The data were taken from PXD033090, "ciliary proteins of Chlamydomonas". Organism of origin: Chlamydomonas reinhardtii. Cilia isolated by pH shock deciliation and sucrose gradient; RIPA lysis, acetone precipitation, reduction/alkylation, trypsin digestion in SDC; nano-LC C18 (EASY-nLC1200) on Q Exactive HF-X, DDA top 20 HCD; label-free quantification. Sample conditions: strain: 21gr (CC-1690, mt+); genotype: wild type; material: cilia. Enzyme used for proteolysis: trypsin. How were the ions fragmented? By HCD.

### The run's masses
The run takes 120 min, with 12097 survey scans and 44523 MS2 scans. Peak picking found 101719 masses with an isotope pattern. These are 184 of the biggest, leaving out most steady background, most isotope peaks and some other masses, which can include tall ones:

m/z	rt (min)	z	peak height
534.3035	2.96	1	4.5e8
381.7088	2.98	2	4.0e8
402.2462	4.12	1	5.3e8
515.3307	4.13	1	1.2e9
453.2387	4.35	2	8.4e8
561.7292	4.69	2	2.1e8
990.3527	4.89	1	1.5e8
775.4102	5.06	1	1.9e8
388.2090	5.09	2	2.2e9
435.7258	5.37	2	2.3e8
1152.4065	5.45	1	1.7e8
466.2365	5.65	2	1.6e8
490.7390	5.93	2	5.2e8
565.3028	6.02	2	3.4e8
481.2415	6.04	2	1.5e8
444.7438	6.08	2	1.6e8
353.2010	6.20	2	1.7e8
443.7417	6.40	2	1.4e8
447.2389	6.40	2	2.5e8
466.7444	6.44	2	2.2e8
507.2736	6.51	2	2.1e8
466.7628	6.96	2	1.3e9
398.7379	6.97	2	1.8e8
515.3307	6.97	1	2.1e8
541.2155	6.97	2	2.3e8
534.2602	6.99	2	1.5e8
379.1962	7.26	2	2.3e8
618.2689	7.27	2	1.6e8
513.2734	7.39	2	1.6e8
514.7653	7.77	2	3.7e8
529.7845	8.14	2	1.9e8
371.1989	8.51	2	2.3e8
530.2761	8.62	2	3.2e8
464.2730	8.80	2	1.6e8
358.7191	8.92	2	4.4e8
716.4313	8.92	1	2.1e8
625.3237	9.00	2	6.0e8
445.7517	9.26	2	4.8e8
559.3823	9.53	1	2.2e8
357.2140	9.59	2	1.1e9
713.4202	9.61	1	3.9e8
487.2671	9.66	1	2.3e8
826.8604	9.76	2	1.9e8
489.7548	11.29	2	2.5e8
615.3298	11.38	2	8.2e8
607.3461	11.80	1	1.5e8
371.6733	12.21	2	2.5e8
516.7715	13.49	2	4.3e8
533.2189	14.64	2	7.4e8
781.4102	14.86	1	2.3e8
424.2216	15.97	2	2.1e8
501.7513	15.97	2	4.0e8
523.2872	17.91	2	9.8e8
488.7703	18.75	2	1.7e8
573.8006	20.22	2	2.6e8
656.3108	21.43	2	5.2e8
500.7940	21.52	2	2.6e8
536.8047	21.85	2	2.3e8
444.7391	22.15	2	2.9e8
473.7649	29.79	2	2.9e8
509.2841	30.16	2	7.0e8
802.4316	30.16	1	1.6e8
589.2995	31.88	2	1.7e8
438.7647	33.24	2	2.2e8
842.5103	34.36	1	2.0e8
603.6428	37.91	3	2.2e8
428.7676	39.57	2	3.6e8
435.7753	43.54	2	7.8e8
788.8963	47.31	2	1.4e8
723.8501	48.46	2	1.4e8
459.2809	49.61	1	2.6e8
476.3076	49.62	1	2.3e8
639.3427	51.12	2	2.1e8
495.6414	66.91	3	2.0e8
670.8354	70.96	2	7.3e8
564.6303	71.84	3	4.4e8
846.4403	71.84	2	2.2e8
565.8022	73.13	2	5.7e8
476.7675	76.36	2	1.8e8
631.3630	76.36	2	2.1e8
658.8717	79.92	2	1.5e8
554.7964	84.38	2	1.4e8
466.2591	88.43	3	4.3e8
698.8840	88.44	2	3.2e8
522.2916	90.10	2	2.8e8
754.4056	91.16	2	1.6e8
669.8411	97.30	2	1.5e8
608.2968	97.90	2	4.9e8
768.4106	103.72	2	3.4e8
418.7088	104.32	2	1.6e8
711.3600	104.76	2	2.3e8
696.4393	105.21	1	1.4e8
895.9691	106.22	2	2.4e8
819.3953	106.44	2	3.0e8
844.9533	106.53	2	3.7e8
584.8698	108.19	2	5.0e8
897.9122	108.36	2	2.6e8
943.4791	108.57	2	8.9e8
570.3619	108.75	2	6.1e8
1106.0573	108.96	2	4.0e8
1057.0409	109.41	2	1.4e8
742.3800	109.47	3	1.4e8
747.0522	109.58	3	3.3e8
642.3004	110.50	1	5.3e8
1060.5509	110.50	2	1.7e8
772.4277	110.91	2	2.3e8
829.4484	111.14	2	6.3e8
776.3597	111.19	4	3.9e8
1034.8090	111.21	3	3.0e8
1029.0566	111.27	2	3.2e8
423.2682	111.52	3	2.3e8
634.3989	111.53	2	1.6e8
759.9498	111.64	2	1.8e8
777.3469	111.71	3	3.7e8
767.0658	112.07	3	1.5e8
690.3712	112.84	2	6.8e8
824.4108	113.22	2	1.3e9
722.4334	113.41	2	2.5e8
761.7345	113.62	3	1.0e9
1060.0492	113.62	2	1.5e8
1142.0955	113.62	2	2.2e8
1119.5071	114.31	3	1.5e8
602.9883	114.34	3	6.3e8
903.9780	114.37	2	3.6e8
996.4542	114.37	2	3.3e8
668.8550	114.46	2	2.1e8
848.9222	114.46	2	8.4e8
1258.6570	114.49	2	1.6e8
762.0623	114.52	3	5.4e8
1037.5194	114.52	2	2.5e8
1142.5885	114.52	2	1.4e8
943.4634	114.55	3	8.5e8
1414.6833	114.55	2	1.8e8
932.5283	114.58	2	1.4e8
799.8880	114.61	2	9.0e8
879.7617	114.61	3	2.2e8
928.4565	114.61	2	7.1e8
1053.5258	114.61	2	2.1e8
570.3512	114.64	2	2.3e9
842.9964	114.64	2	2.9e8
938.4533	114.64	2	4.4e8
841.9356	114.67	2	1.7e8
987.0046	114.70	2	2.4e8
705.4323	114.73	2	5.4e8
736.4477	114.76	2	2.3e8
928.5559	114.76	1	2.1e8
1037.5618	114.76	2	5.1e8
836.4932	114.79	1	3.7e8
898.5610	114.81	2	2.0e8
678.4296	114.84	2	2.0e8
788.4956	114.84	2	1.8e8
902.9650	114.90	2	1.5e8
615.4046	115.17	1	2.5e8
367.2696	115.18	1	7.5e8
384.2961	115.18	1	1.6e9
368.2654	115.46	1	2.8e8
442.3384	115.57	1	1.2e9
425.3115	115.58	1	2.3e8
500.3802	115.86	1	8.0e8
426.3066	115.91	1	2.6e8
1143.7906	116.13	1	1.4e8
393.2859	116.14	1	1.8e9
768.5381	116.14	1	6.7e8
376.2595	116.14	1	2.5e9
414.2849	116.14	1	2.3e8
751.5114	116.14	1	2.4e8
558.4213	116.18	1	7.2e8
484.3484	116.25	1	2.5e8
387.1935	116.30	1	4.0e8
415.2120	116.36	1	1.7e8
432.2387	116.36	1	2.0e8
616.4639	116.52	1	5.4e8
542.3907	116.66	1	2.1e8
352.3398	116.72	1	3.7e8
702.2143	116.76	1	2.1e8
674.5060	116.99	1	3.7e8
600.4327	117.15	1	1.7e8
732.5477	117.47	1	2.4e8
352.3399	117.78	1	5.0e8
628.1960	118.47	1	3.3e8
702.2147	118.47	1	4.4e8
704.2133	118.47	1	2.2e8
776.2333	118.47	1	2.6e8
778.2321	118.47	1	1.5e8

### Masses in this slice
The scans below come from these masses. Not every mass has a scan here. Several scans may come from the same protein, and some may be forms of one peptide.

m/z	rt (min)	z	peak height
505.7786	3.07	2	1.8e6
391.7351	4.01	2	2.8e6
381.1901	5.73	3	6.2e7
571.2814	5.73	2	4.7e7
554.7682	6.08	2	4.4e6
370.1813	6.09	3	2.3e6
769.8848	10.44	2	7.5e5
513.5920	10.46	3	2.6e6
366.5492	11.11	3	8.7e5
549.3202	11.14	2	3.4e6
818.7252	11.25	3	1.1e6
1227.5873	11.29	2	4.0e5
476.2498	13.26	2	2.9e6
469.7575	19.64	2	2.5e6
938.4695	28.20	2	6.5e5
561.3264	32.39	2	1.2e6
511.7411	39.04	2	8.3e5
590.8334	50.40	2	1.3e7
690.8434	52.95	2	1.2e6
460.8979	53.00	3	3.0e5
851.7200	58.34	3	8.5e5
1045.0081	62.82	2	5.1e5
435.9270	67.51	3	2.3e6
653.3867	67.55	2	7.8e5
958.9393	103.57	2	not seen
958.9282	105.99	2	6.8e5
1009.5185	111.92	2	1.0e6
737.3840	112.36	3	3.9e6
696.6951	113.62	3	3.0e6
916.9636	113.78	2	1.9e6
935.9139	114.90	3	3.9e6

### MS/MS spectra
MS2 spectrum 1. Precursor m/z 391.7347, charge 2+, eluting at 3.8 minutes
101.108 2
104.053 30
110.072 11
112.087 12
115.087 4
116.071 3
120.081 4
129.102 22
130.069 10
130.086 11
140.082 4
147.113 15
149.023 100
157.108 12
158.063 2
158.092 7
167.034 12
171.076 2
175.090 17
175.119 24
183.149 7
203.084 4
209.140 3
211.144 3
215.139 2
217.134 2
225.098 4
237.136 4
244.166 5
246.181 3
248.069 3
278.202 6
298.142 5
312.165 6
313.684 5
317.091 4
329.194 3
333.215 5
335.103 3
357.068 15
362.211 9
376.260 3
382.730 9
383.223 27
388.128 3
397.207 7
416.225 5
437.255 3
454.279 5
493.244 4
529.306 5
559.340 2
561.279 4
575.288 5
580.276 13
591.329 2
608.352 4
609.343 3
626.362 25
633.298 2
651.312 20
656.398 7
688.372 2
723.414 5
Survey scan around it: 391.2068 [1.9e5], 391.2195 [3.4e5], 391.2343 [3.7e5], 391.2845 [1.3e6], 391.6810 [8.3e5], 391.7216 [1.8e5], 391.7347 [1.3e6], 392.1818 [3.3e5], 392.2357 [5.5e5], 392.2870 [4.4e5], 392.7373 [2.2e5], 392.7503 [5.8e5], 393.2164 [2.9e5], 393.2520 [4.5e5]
Fragment matches: 383.223 p-NH3++ | 626.362 y6 | 175.119 y1 | 157.108 y1-H2O | 112.087 imm R-NH3 | 382.730 p-H2O++ | 158.092 y1-NH3 | 312.165 y3-NH3 | 416.225 y4 | 454.279 b4 | 529.306 y5 | 313.684 y6++ | 237.136 b2-NH3 | 608.352 b6 | 329.194 y3 | 437.255 b4-NH3 | 591.329 b6-NH3
Call: RPLSPGR [99%]

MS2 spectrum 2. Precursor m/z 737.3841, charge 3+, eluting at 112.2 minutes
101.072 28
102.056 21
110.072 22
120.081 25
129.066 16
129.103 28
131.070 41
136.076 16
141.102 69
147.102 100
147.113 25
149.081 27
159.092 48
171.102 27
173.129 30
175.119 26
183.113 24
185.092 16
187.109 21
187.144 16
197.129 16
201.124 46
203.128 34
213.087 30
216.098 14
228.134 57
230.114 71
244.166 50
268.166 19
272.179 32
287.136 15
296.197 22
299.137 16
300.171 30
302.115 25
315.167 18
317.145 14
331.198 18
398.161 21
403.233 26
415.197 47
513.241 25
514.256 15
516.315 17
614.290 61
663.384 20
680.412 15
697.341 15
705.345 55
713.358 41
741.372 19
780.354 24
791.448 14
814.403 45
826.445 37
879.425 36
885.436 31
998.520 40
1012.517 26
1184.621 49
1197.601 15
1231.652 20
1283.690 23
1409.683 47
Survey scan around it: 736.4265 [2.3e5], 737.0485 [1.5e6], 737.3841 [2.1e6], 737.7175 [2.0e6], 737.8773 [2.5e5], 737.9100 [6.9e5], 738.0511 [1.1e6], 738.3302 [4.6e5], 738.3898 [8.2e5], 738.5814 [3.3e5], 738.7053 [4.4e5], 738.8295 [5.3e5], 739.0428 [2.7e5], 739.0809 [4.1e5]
Fragment matches: 614.290 y6 | 228.134 b3 | 705.345 y13++ | 159.092 imm W | 1409.683 y13 | 713.358 y7 | 826.445 y8 | 101.072 a2 | 129.103 y1-H2O | 147.113 y1 | 513.241 y5 | 110.072 imm H | 315.167 b4 | 299.137 y6-NH3++ | 129.066 b2 | 1197.601 b13 | 216.098 int(TGG)
Call: GAVSTISLAPDGQWLVTGGHDK selected as M+1 [99%]

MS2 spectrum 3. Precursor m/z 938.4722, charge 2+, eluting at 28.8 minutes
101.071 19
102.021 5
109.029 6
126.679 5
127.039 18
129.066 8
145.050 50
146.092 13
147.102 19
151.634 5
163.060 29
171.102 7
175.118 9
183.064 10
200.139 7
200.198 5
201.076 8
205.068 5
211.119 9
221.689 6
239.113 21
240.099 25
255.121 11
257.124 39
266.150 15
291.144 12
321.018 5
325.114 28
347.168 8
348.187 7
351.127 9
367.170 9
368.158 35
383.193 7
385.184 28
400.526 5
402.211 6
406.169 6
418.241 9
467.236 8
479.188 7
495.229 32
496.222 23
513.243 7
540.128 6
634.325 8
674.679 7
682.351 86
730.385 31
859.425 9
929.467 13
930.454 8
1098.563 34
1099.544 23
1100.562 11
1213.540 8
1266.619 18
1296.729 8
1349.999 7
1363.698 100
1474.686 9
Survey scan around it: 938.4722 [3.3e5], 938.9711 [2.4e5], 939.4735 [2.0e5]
Fragment matches: 1363.698 y15 | 682.351 y15++ | 257.124 b2 | 368.158 b3-NH3 | 1098.563 y12 | 495.229 b4-H2O | 730.385 y8 | 385.184 b3 | 240.099 b2-NH3 | 496.222 b4-NH3 | 239.113 b2-H2O | 101.071 a1 | 266.150 int(PPA) | 929.467 p-H2O++ | 418.241 y4 | 859.425 y9 | 175.118 y1 | 367.170 b3-H2O | 129.066 int(GA) | 930.454 y10 | 513.243 b4
Call: QQQQPPAPAAEPSGAGSVR [99%]

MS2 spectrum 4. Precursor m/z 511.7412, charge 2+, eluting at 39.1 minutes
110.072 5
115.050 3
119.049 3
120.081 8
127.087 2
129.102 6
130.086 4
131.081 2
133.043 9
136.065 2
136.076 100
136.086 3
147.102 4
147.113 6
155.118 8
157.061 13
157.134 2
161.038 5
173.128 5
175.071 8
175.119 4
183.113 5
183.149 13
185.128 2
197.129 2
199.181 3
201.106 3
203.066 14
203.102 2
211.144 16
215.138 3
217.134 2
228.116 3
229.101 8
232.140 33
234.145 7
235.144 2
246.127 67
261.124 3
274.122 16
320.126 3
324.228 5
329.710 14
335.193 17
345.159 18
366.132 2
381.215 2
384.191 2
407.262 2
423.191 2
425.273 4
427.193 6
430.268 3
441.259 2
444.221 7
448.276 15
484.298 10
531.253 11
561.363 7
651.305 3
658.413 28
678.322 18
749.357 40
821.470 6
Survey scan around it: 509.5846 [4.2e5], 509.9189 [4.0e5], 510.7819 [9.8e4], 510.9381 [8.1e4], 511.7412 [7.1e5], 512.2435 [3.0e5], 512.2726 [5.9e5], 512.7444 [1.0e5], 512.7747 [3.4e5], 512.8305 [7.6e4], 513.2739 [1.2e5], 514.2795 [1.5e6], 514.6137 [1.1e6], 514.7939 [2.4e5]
Fragment matches: 246.127 a2 | 749.357 y7 | 232.140 y2 | 678.322 y6 | 345.159 b3 | 274.122 b2 | 531.253 y5 | 133.043 a1 | 120.081 imm F | 444.221 y4 | 427.193 y4-NH3 | 175.119 y1
Call: C[Carbamidomethyl]LAFSPDGR [99%]
Likely interfering peptide: SDYPIITSK (2+, m/z 512.27): 147.113 y1 | 203.066 b2 | 234.145 y2 | 335.193 y3 | 366.132 b3 | 448.276 y4 | 561.363 y5 | 658.413 y6

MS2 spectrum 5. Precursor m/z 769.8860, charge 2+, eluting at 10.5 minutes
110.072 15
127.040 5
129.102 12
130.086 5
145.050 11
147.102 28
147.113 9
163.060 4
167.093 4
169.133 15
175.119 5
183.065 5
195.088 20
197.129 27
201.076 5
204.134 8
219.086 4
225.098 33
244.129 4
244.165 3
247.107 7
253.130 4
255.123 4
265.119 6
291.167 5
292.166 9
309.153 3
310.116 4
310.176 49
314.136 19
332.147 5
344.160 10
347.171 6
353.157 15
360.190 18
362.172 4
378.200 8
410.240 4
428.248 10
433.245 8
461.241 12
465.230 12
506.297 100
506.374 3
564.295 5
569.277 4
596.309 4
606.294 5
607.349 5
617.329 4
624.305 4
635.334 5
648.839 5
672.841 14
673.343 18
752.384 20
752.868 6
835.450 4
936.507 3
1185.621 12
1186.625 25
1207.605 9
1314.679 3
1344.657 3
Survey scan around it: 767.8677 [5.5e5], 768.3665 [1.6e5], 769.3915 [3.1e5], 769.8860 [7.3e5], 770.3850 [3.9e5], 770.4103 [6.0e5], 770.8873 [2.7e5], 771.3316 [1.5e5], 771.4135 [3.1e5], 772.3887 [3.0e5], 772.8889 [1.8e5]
Fragment matches: 195.088 b2 | 314.136 b3-H2O | 360.190 y4-H2O | 673.343 y14++ 13C | 110.072 imm H | 672.841 y14++ | 465.230 y5 | 129.102 y1-H2O | 1207.605 y13 | 147.113 y1 | 378.200 y4 | 204.134 y2 | 332.147 b3 | 564.295 y6 | 291.167 y3 | 635.334 y7 | 130.086 y1-NH3 | 167.093 a2 | 617.329 y7-H2O | 310.116 int(HGD) | 835.450 y9 | 936.507 y10
Call: GHHGDVTSLAVSSSGK [99%]

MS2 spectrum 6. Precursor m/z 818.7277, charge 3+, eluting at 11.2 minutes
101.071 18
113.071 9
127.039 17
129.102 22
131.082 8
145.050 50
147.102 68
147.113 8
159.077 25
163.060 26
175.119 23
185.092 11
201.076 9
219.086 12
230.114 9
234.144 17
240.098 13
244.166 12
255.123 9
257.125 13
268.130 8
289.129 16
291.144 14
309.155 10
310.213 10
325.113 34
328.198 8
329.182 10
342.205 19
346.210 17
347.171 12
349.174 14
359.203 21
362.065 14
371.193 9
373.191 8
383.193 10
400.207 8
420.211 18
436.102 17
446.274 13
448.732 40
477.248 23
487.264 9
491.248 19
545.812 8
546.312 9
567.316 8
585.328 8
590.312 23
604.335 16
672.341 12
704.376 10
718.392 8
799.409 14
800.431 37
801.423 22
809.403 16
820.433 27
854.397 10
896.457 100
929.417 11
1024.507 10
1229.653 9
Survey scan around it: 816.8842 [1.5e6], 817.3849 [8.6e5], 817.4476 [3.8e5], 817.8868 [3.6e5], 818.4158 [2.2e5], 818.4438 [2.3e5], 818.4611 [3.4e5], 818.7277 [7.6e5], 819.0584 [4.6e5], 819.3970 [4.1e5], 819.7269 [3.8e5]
Fragment matches: 896.457 y8 | 448.732 y8++ | 159.077 b2 | 175.119 y1 | 359.203 y3 | 101.071 imm Q | 799.409 y7 | 257.125 int(AGQ) | 309.155 b4-H2O | 1024.507 y9 | 487.264 y4 | 230.114 b3 | 400.207 y7++ | 131.082 a2
Call: SAAPSTSTSAGQQQQQPPSQQPSR [90%]

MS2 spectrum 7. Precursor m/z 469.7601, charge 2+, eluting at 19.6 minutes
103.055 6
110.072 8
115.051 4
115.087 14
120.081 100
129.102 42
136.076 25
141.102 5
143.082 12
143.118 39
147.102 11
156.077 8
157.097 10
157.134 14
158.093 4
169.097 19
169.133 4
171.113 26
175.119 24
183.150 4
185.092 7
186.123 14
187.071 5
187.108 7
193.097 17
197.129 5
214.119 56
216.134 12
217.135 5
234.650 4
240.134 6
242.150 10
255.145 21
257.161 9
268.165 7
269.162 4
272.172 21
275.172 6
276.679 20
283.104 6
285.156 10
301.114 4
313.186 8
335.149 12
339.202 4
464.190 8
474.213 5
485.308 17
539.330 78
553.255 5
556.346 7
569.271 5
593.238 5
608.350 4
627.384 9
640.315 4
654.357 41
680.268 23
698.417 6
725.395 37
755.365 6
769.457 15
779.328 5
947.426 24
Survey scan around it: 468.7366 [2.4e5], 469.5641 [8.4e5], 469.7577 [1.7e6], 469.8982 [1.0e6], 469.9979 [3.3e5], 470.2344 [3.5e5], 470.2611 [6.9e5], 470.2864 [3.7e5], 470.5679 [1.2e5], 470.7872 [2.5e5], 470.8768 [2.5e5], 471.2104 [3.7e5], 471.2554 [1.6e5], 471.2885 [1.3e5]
Fragment matches: 539.330 y5 | 214.119 b3 | 654.357 y6 | 725.395 y7 | 175.119 y1 | 255.145 y2-NH3 | 272.172 y2 | 186.123 a3 | 285.156 b4 | 257.161 a4 | 268.165 int(APV) | 158.093 y1-NH3 | 115.051 b2
Call: GGVADAPVPR [90%]

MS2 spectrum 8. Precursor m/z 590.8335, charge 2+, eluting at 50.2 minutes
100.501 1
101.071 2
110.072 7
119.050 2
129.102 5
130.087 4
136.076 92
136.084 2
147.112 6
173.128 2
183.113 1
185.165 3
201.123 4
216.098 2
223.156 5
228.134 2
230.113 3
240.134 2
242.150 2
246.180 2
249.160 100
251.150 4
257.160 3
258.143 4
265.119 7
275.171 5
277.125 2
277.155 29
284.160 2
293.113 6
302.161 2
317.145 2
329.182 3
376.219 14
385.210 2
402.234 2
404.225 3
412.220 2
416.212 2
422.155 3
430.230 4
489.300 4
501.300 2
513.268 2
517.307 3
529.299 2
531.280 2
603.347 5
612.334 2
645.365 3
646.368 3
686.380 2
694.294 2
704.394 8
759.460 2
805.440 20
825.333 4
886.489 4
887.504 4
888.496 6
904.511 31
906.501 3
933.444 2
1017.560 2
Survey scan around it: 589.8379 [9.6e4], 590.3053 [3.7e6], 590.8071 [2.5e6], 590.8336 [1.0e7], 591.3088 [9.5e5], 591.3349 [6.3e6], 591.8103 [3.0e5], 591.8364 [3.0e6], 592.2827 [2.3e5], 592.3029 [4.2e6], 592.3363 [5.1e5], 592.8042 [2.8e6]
Fragment matches: 249.160 a2 | 136.076 imm Y | 904.511 y8 | 277.155 b2 | 805.440 b7 | 376.219 b3 | 704.394 y6 | 147.112 y1 | 275.171 y2 | 129.102 y1-H2O | 603.347 y5 | 489.300 y4 | 430.230 int(TTNL) | 130.087 y1-NH3 | 258.143 y2-NH3 | 886.489 y8-H2O | 201.123 int(VT) | 230.113 int(TQ) | 257.160 y2-H2O | 906.501 b8 | 329.182 int(TNL) | 173.128 int(VT-CO) | 416.212 int(VTTN) | 216.098 int(TN) | 317.145 int(TTN) | 228.134 int(NL) | 686.380 y6-H2O | 101.071 imm Q | 183.113 int(VT-H2O)
Call: YIVTTNLTQK [99%]
Likely interfering peptide: YEELQITAGR (2+, m/z 590.30): 293.113 b2 | 404.225 y4 | 422.155 b3 | 517.307 y5 | 645.365 y6

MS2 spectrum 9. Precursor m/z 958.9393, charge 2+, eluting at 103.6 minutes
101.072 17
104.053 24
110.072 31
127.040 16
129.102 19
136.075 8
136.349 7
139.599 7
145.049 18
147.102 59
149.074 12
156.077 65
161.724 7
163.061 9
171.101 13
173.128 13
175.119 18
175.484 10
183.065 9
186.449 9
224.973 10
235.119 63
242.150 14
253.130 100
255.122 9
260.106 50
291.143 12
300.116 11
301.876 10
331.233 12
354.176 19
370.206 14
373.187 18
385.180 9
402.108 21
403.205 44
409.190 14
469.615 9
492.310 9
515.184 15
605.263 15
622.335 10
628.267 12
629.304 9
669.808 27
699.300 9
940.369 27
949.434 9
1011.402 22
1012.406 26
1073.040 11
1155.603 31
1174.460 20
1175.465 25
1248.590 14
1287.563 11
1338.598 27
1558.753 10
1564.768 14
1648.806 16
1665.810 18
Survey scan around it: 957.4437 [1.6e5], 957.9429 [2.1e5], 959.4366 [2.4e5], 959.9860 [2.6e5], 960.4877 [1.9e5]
Fragment matches: 260.106 b2 | 403.205 y4 | 940.369 y9 | 1012.406 y10 13C | 1175.465 y11 13C | 104.053 imm M | 1011.402 y10 | 1174.460 y11 | 373.187 b3 | 175.119 y1 | 101.072 imm Q | 605.263 y6 | 370.206 int(QLQ) | 1287.563 y12 | 629.304 b5 | 949.434 p-H2O++ | 699.300 y13-H2O++ | 136.075 imm Y
Call: MQLQQLYAGYDSDGNGR selected as M+1 [99%]

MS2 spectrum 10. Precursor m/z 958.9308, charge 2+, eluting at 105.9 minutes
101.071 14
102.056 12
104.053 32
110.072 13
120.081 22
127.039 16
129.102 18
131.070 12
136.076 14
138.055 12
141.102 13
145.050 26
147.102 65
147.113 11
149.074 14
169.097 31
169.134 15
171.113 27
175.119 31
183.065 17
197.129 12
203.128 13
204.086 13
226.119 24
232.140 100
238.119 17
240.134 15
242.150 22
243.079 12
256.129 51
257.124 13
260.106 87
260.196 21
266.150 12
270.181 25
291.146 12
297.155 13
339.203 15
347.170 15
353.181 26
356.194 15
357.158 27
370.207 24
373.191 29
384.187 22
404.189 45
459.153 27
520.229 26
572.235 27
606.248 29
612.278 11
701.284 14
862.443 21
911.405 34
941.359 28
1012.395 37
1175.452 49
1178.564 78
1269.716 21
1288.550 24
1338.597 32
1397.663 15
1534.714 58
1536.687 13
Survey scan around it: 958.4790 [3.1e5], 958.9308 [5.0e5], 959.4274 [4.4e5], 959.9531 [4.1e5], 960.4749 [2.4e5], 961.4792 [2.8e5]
Fragment matches: 232.140 y2 | 260.106 b2 | 1178.564 b10-H2O | 1175.452 y11 | 404.189 y4 | 1012.395 y10 | 104.053 imm M | 175.119 y1 | 373.191 b3 | 606.248 y6 | 941.359 y9 | 370.207 int(QLQ) | 1288.550 y12 | 347.170 y3 | 101.071 imm Q | 136.076 imm Y | 243.079 b2-NH3 | 612.278 b5-NH3
Call: MQLQQLYAGYDSDGN[Deamidated]GR [99%]

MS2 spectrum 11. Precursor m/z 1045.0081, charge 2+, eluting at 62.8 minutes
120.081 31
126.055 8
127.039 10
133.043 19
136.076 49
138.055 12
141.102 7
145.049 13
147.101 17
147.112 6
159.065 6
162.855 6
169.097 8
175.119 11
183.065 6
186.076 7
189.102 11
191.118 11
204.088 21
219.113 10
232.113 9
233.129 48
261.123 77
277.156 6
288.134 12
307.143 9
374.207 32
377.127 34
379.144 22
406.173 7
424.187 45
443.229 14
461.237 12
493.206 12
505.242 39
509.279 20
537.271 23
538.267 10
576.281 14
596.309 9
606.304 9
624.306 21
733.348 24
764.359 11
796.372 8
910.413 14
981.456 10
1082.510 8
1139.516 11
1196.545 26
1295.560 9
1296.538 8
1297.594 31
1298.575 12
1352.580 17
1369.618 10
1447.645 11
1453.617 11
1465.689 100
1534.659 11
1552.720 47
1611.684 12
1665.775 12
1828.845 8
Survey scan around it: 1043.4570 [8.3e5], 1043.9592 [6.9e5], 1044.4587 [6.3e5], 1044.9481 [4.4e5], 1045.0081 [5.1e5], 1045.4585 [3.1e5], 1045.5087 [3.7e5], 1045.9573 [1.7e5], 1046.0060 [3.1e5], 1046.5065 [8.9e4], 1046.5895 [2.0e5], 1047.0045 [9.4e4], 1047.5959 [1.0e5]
Fragment matches: 1465.689 y17 | 261.123 b2 | 136.076 imm Y | 233.129 a2 | 1552.720 y18 | 424.187 b3 | 374.207 int(PYL) | 1297.594 y15 | 1196.545 y14 | 733.348 y17++ | 537.271 b4 | 624.306 b5 | 910.413 y10 | 1665.775 y19 | 461.237 int(PYLS) | 1139.516 y13 | 175.119 y1 | 981.456 y11 | 596.309 a5 | 796.372 y8 | 169.097 int(PA) | 1828.845 y20 | 1082.510 y12 | 141.102 int(PA-CO) | 406.173 b3-H2O | 277.156 int(YL)
Call: YPYLSPATGGTAGGGTSTSTSR [90%]

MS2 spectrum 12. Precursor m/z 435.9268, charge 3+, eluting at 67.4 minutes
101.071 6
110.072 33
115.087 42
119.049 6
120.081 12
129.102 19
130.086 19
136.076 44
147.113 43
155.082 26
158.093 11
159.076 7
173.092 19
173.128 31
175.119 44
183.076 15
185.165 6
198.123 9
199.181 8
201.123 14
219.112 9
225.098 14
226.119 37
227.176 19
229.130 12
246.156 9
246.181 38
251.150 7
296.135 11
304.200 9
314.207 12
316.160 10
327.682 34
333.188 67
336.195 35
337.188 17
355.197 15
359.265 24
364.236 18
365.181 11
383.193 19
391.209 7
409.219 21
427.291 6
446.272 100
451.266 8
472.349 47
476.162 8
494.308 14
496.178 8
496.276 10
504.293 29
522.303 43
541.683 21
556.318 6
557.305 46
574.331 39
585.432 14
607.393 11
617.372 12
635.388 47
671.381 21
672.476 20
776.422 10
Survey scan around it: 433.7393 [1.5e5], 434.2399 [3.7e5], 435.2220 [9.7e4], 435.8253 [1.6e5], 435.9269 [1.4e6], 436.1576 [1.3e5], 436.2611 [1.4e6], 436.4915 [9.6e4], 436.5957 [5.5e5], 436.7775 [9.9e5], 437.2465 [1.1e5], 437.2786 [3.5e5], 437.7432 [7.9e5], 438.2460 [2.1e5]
Fragment matches: 446.272 y4 | 333.188 y3 | 635.388 b6 | 557.305 y5-NH3 | 175.119 y1 | 522.303 b5 | 574.331 y5 | 226.119 int(PQ) | 336.195 y6++ | 327.682 y6-NH3++ | 110.072 imm H | 173.128 int(LS-CO) | 504.293 b5-H2O | 671.381 y6 | 409.219 int(LHSA) | 227.176 b2 | 364.236 b3 | 494.308 a5 | 201.123 int(LS) | 225.098 int(HS) | 229.130 y2-NH3 | 617.372 b6-H2O | 158.093 y1-NH3 | 607.393 a6 | 296.135 int(HSA) | 316.160 y3-NH3 | 198.123 int(PQ-CO) | 246.156 y2 | 199.181 a2 | 451.266 b4 | 251.150 int(LH) | 159.076 int(SA) | 101.071 imm Q | 556.318 y5-H2O
Call: LLHSALPQLSAR [99%]

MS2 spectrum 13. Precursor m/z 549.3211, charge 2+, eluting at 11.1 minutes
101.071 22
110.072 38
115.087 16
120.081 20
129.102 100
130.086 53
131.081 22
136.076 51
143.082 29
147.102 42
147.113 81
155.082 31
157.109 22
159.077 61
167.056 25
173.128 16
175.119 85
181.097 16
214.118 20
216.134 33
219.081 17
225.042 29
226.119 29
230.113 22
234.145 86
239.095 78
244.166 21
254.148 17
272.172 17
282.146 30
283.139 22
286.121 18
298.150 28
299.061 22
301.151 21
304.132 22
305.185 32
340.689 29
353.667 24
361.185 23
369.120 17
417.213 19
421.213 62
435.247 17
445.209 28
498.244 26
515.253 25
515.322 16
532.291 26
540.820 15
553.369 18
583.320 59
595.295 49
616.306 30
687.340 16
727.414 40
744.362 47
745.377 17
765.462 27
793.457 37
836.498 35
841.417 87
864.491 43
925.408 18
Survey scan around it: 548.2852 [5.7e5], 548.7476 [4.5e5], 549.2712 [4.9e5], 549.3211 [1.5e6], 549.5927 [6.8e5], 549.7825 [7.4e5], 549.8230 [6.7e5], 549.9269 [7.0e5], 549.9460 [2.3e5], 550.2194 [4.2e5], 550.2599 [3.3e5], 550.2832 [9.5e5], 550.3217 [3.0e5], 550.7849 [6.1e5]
Fragment matches: 129.102 y1-H2O | 234.145 y2 | 147.113 y1 | 583.320 b5 | 130.086 y1-NH3 | 864.491 b8 | 793.457 b7 | 836.498 a8 | 216.134 y2-H2O | 305.185 y3 | 340.689 b6++ | 765.462 a7 | 515.322 y5
Call: RPLSEPLASK [99%]

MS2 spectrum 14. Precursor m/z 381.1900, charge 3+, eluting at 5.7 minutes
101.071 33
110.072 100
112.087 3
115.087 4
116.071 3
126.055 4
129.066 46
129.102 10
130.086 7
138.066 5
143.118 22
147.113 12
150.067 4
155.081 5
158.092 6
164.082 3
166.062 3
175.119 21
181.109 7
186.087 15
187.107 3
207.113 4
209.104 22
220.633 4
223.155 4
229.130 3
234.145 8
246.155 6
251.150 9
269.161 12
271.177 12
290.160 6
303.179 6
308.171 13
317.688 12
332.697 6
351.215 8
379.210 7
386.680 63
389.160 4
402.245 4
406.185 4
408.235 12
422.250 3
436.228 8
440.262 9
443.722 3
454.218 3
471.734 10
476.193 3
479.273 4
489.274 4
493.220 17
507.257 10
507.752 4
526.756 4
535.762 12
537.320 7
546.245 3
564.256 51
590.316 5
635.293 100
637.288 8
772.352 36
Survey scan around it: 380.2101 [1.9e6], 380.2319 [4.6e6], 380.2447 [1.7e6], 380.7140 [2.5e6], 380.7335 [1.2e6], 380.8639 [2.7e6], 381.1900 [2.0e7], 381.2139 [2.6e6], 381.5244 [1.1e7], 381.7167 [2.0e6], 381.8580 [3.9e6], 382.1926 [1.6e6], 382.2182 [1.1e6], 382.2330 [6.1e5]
Fragment matches: 635.293 y6 | 110.072 imm H | 386.680 y7++ | 564.256 y5 | 129.066 b2 | 772.352 y7 | 101.071 a2 | 209.104 int(HA) | 175.119 y1 | 493.220 y4 | 186.087 int(GAG) | 308.171 int(GLH) | 535.762 y11++ | 471.734 y9++ | 507.257 y10++ | 251.150 int(LH) | 379.210 int(AGLH) | 181.109 int(HA-CO) | 158.092 y1-NH3 | 246.155 y2 | 223.155 int(LH-CO) | 406.185 y3 | 389.160 y3-NH3 | 526.756 y11-H2O++ | 112.087 imm R-NH3 | 229.130 y2-NH3 | 476.193 y4-NH3 | 546.245 y5-H2O
Call: AGAGLHAASC[Carbamidomethyl]AR [99%]

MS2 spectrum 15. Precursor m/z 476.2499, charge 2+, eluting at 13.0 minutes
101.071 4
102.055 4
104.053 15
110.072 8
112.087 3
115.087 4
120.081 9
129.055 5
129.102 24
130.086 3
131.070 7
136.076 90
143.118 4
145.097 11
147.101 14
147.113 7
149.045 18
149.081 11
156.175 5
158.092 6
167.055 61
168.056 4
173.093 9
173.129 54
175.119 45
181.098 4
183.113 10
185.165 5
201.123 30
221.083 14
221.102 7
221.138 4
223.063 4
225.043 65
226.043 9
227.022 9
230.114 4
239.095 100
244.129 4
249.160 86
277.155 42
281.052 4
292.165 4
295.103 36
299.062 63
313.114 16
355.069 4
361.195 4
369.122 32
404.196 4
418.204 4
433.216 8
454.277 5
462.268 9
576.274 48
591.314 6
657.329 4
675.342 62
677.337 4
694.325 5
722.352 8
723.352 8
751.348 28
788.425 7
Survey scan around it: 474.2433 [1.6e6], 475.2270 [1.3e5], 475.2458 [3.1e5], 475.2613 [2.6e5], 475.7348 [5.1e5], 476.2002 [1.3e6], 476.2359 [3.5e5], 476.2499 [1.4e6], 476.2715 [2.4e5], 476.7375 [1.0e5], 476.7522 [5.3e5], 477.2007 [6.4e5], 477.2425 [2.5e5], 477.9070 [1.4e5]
Fragment matches: 136.076 imm Y | 249.160 a2 | 675.342 y7 | 576.274 y6 | 175.119 y1 | 277.155 b2 | 788.425 y8 | 591.314 b6 | 158.092 y1-NH3 | 418.204 y4 | 657.329 y7-H2O | 112.087 imm R-NH3
Call: YLVTGGADR [90%]

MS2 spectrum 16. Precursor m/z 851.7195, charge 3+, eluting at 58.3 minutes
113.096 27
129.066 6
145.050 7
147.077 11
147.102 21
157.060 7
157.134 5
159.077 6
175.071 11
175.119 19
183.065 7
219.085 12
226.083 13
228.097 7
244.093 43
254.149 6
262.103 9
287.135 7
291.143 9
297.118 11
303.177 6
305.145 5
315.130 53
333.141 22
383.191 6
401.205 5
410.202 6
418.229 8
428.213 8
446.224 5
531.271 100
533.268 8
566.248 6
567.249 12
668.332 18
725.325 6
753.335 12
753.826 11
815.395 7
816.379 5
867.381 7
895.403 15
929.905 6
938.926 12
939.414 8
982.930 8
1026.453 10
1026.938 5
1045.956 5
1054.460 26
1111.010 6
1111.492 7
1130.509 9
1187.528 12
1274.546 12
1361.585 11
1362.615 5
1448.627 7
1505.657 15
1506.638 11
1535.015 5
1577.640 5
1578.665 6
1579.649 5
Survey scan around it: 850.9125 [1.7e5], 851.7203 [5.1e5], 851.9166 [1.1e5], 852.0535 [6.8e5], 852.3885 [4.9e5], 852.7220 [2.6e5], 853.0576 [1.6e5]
Fragment matches: 531.271 y4 | 315.130 b4-H2O | 244.093 b3-H2O | 1054.460 y24++ | 333.141 b4 | 175.119 y1 | 668.332 y5 | 895.403 y20++ | 1505.657 y16 | 753.335 y16++ | 938.926 y21++ | 1274.546 y13 | 1187.528 y12 | 175.071 b2 | 1361.585 y14 | 147.077 a2 | 262.103 b3 | 1130.509 y11 | 428.213 b5-H2O | 418.229 a5 | 157.060 b2-H2O | 815.395 y6 | 1448.627 y15 | 159.077 int(SA) | 303.177 y2 | 929.905 y21-H2O++ | 1111.010 y25++ | 446.224 b5 | 1045.956 y24-NH3++ | 305.145 a4
Call: SSSALGSSSGGGLGSSSGGGGGSFHPMQR [99%]

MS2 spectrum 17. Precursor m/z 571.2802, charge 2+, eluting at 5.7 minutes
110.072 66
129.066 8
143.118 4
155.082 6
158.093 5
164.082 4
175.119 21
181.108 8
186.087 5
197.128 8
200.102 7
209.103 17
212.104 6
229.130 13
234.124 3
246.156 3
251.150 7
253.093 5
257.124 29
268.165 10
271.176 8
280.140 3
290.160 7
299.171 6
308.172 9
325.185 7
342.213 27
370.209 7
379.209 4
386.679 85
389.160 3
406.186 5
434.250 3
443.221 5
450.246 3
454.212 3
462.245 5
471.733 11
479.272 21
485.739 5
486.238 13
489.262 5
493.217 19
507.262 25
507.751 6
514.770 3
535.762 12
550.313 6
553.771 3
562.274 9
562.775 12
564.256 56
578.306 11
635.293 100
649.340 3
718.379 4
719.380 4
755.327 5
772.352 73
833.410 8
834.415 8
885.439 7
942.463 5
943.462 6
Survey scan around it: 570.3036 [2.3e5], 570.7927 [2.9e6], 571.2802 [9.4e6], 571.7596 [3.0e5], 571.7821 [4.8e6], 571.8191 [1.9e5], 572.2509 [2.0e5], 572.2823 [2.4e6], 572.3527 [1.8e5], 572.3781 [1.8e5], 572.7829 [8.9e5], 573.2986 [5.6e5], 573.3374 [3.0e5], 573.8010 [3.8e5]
The same neutral mass as scan 14, at another charge and at about the same time. Recurring here: that scan's y3, y4, y5, y6, y7, y7++, y9++ and y11++.
Fragment matches: 635.293 y6 | 386.679 y7++ | 772.352 y7 | 110.072 imm H | 564.256 y5 | 257.124 b4 | 342.213 a5 | 507.262 b6 | 175.119 y1 | 479.272 a6 | 493.217 y4 | 209.103 int(HA) | 229.130 y2-NH3 | 535.762 y11++ | 562.775 p-H2O++ 13C | 471.733 y9++ | 578.306 b7 | 562.274 p-H2O++ | 308.172 int(GLH) | 129.066 b2 | 181.108 int(HA-CO) | 251.150 int(LH) | 200.102 b3 | 370.209 b5 | 885.439 y8 | 299.171 int(GAGL) | 550.313 a7 | 943.462 y9 13C | 186.087 int(GAG) | 158.093 y1-NH3 | 443.221 y8++ | 942.463 y9 | 406.186 y3 | 489.262 b6-H2O | 755.327 y7-NH3 | 379.209 int(AGLH) | 280.140 int(HAA) | 649.340 b8 | 389.160 y3-NH3 | 246.156 y2
Call: AGAGLHAASC[Carbamidomethyl]AR [99%]

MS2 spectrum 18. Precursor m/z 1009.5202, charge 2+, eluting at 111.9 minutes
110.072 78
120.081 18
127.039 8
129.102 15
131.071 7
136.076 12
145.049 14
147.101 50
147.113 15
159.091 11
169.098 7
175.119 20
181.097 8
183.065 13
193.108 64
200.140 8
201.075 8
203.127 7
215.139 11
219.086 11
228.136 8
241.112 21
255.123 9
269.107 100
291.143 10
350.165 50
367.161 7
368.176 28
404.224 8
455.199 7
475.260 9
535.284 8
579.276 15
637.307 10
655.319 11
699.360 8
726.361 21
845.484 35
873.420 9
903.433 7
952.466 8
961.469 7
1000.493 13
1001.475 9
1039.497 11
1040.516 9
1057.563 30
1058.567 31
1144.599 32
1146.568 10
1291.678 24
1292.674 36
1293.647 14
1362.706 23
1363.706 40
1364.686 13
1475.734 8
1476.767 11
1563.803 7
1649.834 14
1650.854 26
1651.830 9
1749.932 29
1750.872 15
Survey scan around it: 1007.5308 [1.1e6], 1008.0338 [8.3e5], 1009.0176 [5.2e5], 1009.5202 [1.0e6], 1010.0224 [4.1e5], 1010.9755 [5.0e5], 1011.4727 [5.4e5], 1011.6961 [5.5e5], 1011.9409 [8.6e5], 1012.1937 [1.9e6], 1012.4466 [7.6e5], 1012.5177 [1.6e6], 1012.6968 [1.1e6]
Fragment matches: 269.107 b2 | 110.072 imm H | 350.165 b3-H2O | 1363.706 y14 13C | 1292.674 y13 13C | 845.484 y9 | 1144.599 y12 | 1058.567 y11 13C | 1057.563 y11 | 368.176 b3 | 1291.678 y13 | 1362.706 y14 | 241.112 a2 | 726.361 b7 | 175.119 y1 | 120.081 imm F | 1649.834 y17 | 1000.493 p-NH3++ | 655.319 b6 | 1039.497 b10-H2O | 637.307 b6-H2O | 873.420 b8 | 475.260 y5 | 404.224 y4 | 455.199 b4
Call: HMVSSLAFSPDGSLLATAGR selected as M+1 [99%]

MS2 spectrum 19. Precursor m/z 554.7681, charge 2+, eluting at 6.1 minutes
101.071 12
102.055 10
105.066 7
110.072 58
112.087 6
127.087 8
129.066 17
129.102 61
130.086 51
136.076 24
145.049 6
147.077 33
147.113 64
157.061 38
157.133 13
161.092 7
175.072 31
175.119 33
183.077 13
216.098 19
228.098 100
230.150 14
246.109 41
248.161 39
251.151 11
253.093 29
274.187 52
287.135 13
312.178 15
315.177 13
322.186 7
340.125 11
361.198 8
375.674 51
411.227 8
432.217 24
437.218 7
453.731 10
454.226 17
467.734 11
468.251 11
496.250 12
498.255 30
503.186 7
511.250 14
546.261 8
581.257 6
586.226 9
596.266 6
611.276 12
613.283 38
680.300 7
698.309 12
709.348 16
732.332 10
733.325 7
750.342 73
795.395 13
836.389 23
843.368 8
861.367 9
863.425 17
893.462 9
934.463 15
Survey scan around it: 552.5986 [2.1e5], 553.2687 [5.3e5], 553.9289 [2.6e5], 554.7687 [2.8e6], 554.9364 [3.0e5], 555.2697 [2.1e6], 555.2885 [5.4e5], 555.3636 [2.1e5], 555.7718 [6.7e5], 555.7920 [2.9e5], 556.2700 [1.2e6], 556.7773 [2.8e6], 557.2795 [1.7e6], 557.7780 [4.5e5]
Fragment matches: 228.098 b3-H2O | 750.342 y6 | 147.113 y1 | 129.102 y1-H2O | 110.072 imm H | 130.086 y1-NH3 | 375.674 y6++ | 246.109 b3 | 248.161 y2 | 157.061 b2-H2O | 613.283 y5 | 147.077 a2 | 175.072 b2 | 498.255 y4 | 253.093 int(HD) | 136.076 imm Y | 432.217 y7++ | 863.425 y7 | 934.463 y8 | 230.150 y2-H2O | 511.250 y9++ | 611.276 b6 | 496.250 b5 | 698.309 b7 | 251.151 int(LH) | 467.734 y8++ | 340.125 int(HDS) | 732.332 y6-H2O | 861.367 b8 | 843.368 b8-H2O | 411.227 y3 | 437.218 int(ALHD) | 322.186 int(ALH) | 503.186 int(HDSY) | 680.300 b7-H2O
Call: SSALHDSYTK [99%]

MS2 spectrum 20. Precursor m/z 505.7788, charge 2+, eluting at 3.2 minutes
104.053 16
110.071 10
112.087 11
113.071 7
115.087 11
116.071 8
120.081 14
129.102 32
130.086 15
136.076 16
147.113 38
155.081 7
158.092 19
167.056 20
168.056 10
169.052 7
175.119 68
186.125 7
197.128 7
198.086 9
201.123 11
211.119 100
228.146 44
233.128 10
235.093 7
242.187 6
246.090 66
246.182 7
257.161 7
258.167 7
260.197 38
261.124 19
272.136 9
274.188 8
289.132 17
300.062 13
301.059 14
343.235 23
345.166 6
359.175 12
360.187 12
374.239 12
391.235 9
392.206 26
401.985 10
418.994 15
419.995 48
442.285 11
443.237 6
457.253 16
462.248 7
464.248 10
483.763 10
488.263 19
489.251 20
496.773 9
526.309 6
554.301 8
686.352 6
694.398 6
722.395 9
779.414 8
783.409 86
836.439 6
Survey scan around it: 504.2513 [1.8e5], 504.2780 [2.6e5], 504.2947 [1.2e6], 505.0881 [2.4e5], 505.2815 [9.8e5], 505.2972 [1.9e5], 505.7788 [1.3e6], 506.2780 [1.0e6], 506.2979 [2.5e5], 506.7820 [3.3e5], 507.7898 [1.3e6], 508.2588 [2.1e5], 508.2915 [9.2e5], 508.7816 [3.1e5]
Fragment matches: 211.119 b2-NH3 | 783.409 y9 | 175.119 y1 | 228.146 b2 | 392.206 y9++ | 158.092 y1-NH3 | 457.253 y5 | 112.087 imm R-NH3 | 233.128 b5-H2O++ | 272.136 y3-NH3 | 722.395 b8 | 496.773 p-H2O++ | 554.301 b6 | 779.414 b9 | 526.309 a6 | 686.352 y8 | 836.439 b10 | 694.398 a8
Call: ARPGTAPAGGR [99%]

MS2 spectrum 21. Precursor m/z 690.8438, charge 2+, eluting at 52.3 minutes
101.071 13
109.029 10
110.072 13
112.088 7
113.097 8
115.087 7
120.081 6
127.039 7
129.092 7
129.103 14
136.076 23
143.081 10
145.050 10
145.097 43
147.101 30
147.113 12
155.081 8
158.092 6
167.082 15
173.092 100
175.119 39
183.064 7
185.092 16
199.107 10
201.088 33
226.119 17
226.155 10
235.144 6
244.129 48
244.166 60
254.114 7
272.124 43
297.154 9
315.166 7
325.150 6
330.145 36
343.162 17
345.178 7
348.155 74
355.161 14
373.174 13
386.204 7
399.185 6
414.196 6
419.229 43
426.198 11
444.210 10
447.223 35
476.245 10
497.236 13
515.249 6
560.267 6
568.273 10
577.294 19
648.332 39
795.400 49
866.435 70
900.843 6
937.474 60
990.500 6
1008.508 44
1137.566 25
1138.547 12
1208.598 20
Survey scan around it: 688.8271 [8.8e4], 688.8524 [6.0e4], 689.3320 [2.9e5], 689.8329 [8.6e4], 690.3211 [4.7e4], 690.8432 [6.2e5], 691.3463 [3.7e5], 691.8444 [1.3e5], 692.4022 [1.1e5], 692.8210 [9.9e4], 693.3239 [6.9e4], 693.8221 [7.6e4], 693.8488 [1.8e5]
Fragment matches: 173.092 b2 | 866.435 y8 | 937.474 y9 | 795.400 y7 | 244.129 b3 | 1008.508 y10 | 272.124 int(AAE) | 145.097 a2 | 648.332 y6 | 175.119 y1 | 201.088 int(AE) | 1137.566 y11 | 1208.598 y12 | 577.294 y5 | 343.162 int(AAEA) | 226.119 b3-H2O | 355.161 b4-H2O | 373.174 b4 | 497.236 b6-H2O | 426.198 b5-H2O | 143.081 int(AA) | 568.273 b7-H2O | 444.210 b5 | 476.245 y4 | 155.081 b2-H2O | 345.178 a4 | 254.114 int(AAE-H2O) | 112.088 imm R-NH3 | 115.087 int(AA-CO) | 120.081 imm F | 158.092 y1-NH3 | 515.249 b6 | 560.267 y5-NH3 | 990.500 y10-H2O
Call: TAAEAAAFATATER [99%]

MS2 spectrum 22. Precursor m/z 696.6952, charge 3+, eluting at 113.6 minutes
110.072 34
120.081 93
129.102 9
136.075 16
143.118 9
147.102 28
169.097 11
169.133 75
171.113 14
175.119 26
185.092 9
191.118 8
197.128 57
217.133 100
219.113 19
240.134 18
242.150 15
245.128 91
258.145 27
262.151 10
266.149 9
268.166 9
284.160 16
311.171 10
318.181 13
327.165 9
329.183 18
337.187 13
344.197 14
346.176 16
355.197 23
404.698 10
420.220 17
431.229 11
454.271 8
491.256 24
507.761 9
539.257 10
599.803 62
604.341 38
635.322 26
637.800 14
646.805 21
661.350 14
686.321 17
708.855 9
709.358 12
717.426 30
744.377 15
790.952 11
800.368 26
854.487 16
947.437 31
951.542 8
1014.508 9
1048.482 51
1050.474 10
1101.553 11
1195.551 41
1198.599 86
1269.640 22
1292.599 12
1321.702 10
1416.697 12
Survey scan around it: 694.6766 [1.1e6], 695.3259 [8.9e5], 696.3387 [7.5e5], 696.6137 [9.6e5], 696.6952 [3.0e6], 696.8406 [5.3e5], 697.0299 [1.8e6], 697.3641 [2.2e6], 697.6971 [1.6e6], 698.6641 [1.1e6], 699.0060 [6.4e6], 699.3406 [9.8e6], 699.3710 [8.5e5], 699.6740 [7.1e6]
Fragment matches: 217.133 a2 | 120.081 imm F | 245.128 b2 | 1198.599 y11 | 169.133 int(PV-CO) | 599.803 y11++ | 197.128 int(PV) | 604.341 y6 | 110.072 imm H | 717.426 y7 | 258.145 int(VSA) | 175.119 y1 | 635.322 y12++ | 491.256 y5 | 355.197 int(PVSA) | 1269.640 y12 | 219.113 int(AF) | 240.134 int(VSA-H2O) | 329.183 int(SAVA) | 420.220 y4 | 284.160 int(PVS) | 854.487 y8 | 744.377 y14++ | 242.150 int(AVA) | 344.197 b3 | 171.113 int(AV) | 318.181 int(VAF) | 1416.697 y13 | 709.358 y13++ 13C | 431.229 b4 | 1101.553 y10 | 169.097 int(AP) | 262.151 y2 | 266.149 int(PVS-H2O) | 185.092 int(PS) | 708.855 y13++ | 1014.508 y9 | 143.118 int(AV-CO) | 507.761 y9++ | 191.118 int(AF-CO)
Call: FPVSAVAFAPSC[Carbamidomethyl]HLLASASR [99%]

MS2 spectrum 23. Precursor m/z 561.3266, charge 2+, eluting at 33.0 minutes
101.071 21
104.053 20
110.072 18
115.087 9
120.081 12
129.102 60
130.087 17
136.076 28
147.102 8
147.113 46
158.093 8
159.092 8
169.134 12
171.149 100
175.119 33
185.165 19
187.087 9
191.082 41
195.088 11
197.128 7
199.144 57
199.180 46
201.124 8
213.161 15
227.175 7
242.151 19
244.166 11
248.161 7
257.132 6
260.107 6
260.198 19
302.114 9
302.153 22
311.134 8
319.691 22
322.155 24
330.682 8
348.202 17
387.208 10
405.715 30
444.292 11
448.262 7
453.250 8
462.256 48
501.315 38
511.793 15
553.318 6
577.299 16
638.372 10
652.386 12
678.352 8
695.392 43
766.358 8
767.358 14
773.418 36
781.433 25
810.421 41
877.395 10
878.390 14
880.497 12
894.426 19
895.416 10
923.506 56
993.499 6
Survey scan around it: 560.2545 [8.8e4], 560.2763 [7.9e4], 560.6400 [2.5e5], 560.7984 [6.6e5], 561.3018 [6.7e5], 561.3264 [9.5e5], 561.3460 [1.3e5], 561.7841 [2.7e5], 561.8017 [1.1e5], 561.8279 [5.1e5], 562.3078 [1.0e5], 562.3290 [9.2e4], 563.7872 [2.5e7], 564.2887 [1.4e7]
Fragment matches: 171.149 a2 | 199.144 b2 | 923.506 y9 | 462.256 y9++ | 695.392 y7 | 810.421 y8 | 501.315 y5 | 175.119 y1 | 405.715 y8++ | 319.691 y6++ | 185.165 int(VL-CO) | 110.072 imm H | 348.202 y7++ | 213.161 int(VL) | 511.793 y10++ | 195.088 int(GH) | 444.292 y4 | 638.372 y6 | 158.093 y1-NH3 | 453.250 y9-H2O++ | 678.352 b7
Call: VVLDGHGGLVR [99%]

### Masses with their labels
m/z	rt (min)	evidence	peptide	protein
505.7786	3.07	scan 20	ARPGTAPAGGR	EF-hand domain-containing protein (A0A2K3DSF6)
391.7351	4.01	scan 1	RPLSPGR	EF-hand domain-containing protein (A0A2K3DSF6)
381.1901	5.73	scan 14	AGAGLHAASC[Carbamidomethyl]AR	Dynein light chain 9 (Q2VIY5)
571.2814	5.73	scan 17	AGAGLHAASC[Carbamidomethyl]AR	Dynein light chain 9 (Q2VIY5)
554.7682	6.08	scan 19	SSALHDSYTK	ABC transporter domain-containing protein (A0A2K3E549)
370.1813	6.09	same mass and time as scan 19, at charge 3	SSALHDSYTK	ABC transporter domain-containing protein (A0A2K3E549)
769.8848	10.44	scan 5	GHHGDVTSLAVSSSGK	EF-hand domain-containing protein (A0A2K3DSF6)
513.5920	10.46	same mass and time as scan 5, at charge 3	GHHGDVTSLAVSSSGK	EF-hand domain-containing protein (A0A2K3DSF6)
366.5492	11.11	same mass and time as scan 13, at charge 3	RPLSEPLASK	ABC transporter domain-containing protein (A0A2K3E549)
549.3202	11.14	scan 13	RPLSEPLASK	ABC transporter domain-containing protein (A0A2K3E549)
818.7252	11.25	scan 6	SAAPSTSTSAGQQQQQPPSQQPSR	EF-hand domain-containing protein (A0A2K3DSF6)
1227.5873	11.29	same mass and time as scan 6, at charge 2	SAAPSTSTSAGQQQQQPPSQQPSR	EF-hand domain-containing protein (A0A2K3DSF6)
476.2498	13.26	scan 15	YLVTGGADR	EF-hand domain-containing protein (A0A2K3DSF6)
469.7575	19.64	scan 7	GGVADAPVPR	EF-hand domain-containing protein (A0A2K3DSF6)
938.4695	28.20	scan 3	QQQQPPAPAAEPSGAGSVR	EF-hand domain-containing protein (A0A2K3DSF6)
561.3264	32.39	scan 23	VVLDGHGGLVR	EF-hand domain-containing protein (A0A2K3DSF6)
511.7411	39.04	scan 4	C[Carbamidomethyl]LAFSPDGR	EF-hand domain-containing protein (A0A2K3DSF6)
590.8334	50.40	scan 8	YIVTTNLTQK	Dynein light chain 9 (Q2VIY5)
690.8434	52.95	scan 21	TAAEAAAFATATER	EF-hand domain-containing protein (A0A2K3DSF6)
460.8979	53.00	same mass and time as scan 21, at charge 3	TAAEAAAFATATER	EF-hand domain-containing protein (A0A2K3DSF6)
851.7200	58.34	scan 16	SSSALGSSSGGGLGSSSGGGGGSFHPMQR	EF-hand domain-containing protein (A0A2K3DSF6)
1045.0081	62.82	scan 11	YPYLSPATGGTAGGGTSTSTSR	EF-hand domain-containing protein (A0A2K3DSF6)
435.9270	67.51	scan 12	LLHSALPQLSAR	EF-hand domain-containing protein (A0A2K3DSF6)
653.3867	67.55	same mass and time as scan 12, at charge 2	LLHSALPQLSAR	EF-hand domain-containing protein (A0A2K3DSF6)
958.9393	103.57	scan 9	MQLQQLYAGYDSDGNGR selected as M+1	EF-hand domain-containing protein (A0A2K3DSF6)
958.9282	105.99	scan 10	MQLQQLYAGYDSDGN[Deamidated]GR	EF-hand domain-containing protein (A0A2K3DSF6)
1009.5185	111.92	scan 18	HMVSSLAFSPDGSLLATAGR selected as M+1	EF-hand domain-containing protein (A0A2K3DSF6)
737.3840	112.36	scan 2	GAVSTISLAPDGQWLVTGGHDK selected as M+1	EF-hand domain-containing protein (A0A2K3DSF6)
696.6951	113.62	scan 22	FPVSAVAFAPSC[Carbamidomethyl]HLLASASR	EF-hand domain-containing protein (A0A2K3DSF6)
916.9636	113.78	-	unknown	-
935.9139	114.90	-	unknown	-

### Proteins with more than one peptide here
- Scans 1, 2, 3, 4, 5, 6, 7, 9, 10, 11, 12, 15, 16, 18, 20, 21, 22 and 23: 17 peptides of EF-hand domain-containing protein (CHLRE_05g242200v5, A0A2K3DSF6). These scans cover residues 94-105, 260-276, 388-406, 413-436, 518-524, 576-595, 609-628, 700-728, 752-760, 778-793, 823-844, 909-928, 941-962, 1005-1014, 1038-1051 and 1205-1215 of its 1217 residues.
- Scans 8, 14 and 17: 2 peptides of Dynein light chain 9 (CHLRE_10g428850v5, Q2VIY5). These scans cover residues 67-88 of its 117 residues.
- Scans 13 and 19: 2 peptides of ABC transporter domain-containing protein (CHLRE_01g007000v5, A0A2K3E549). These scans cover residues 144-153 and 307-316 of its 657 residues.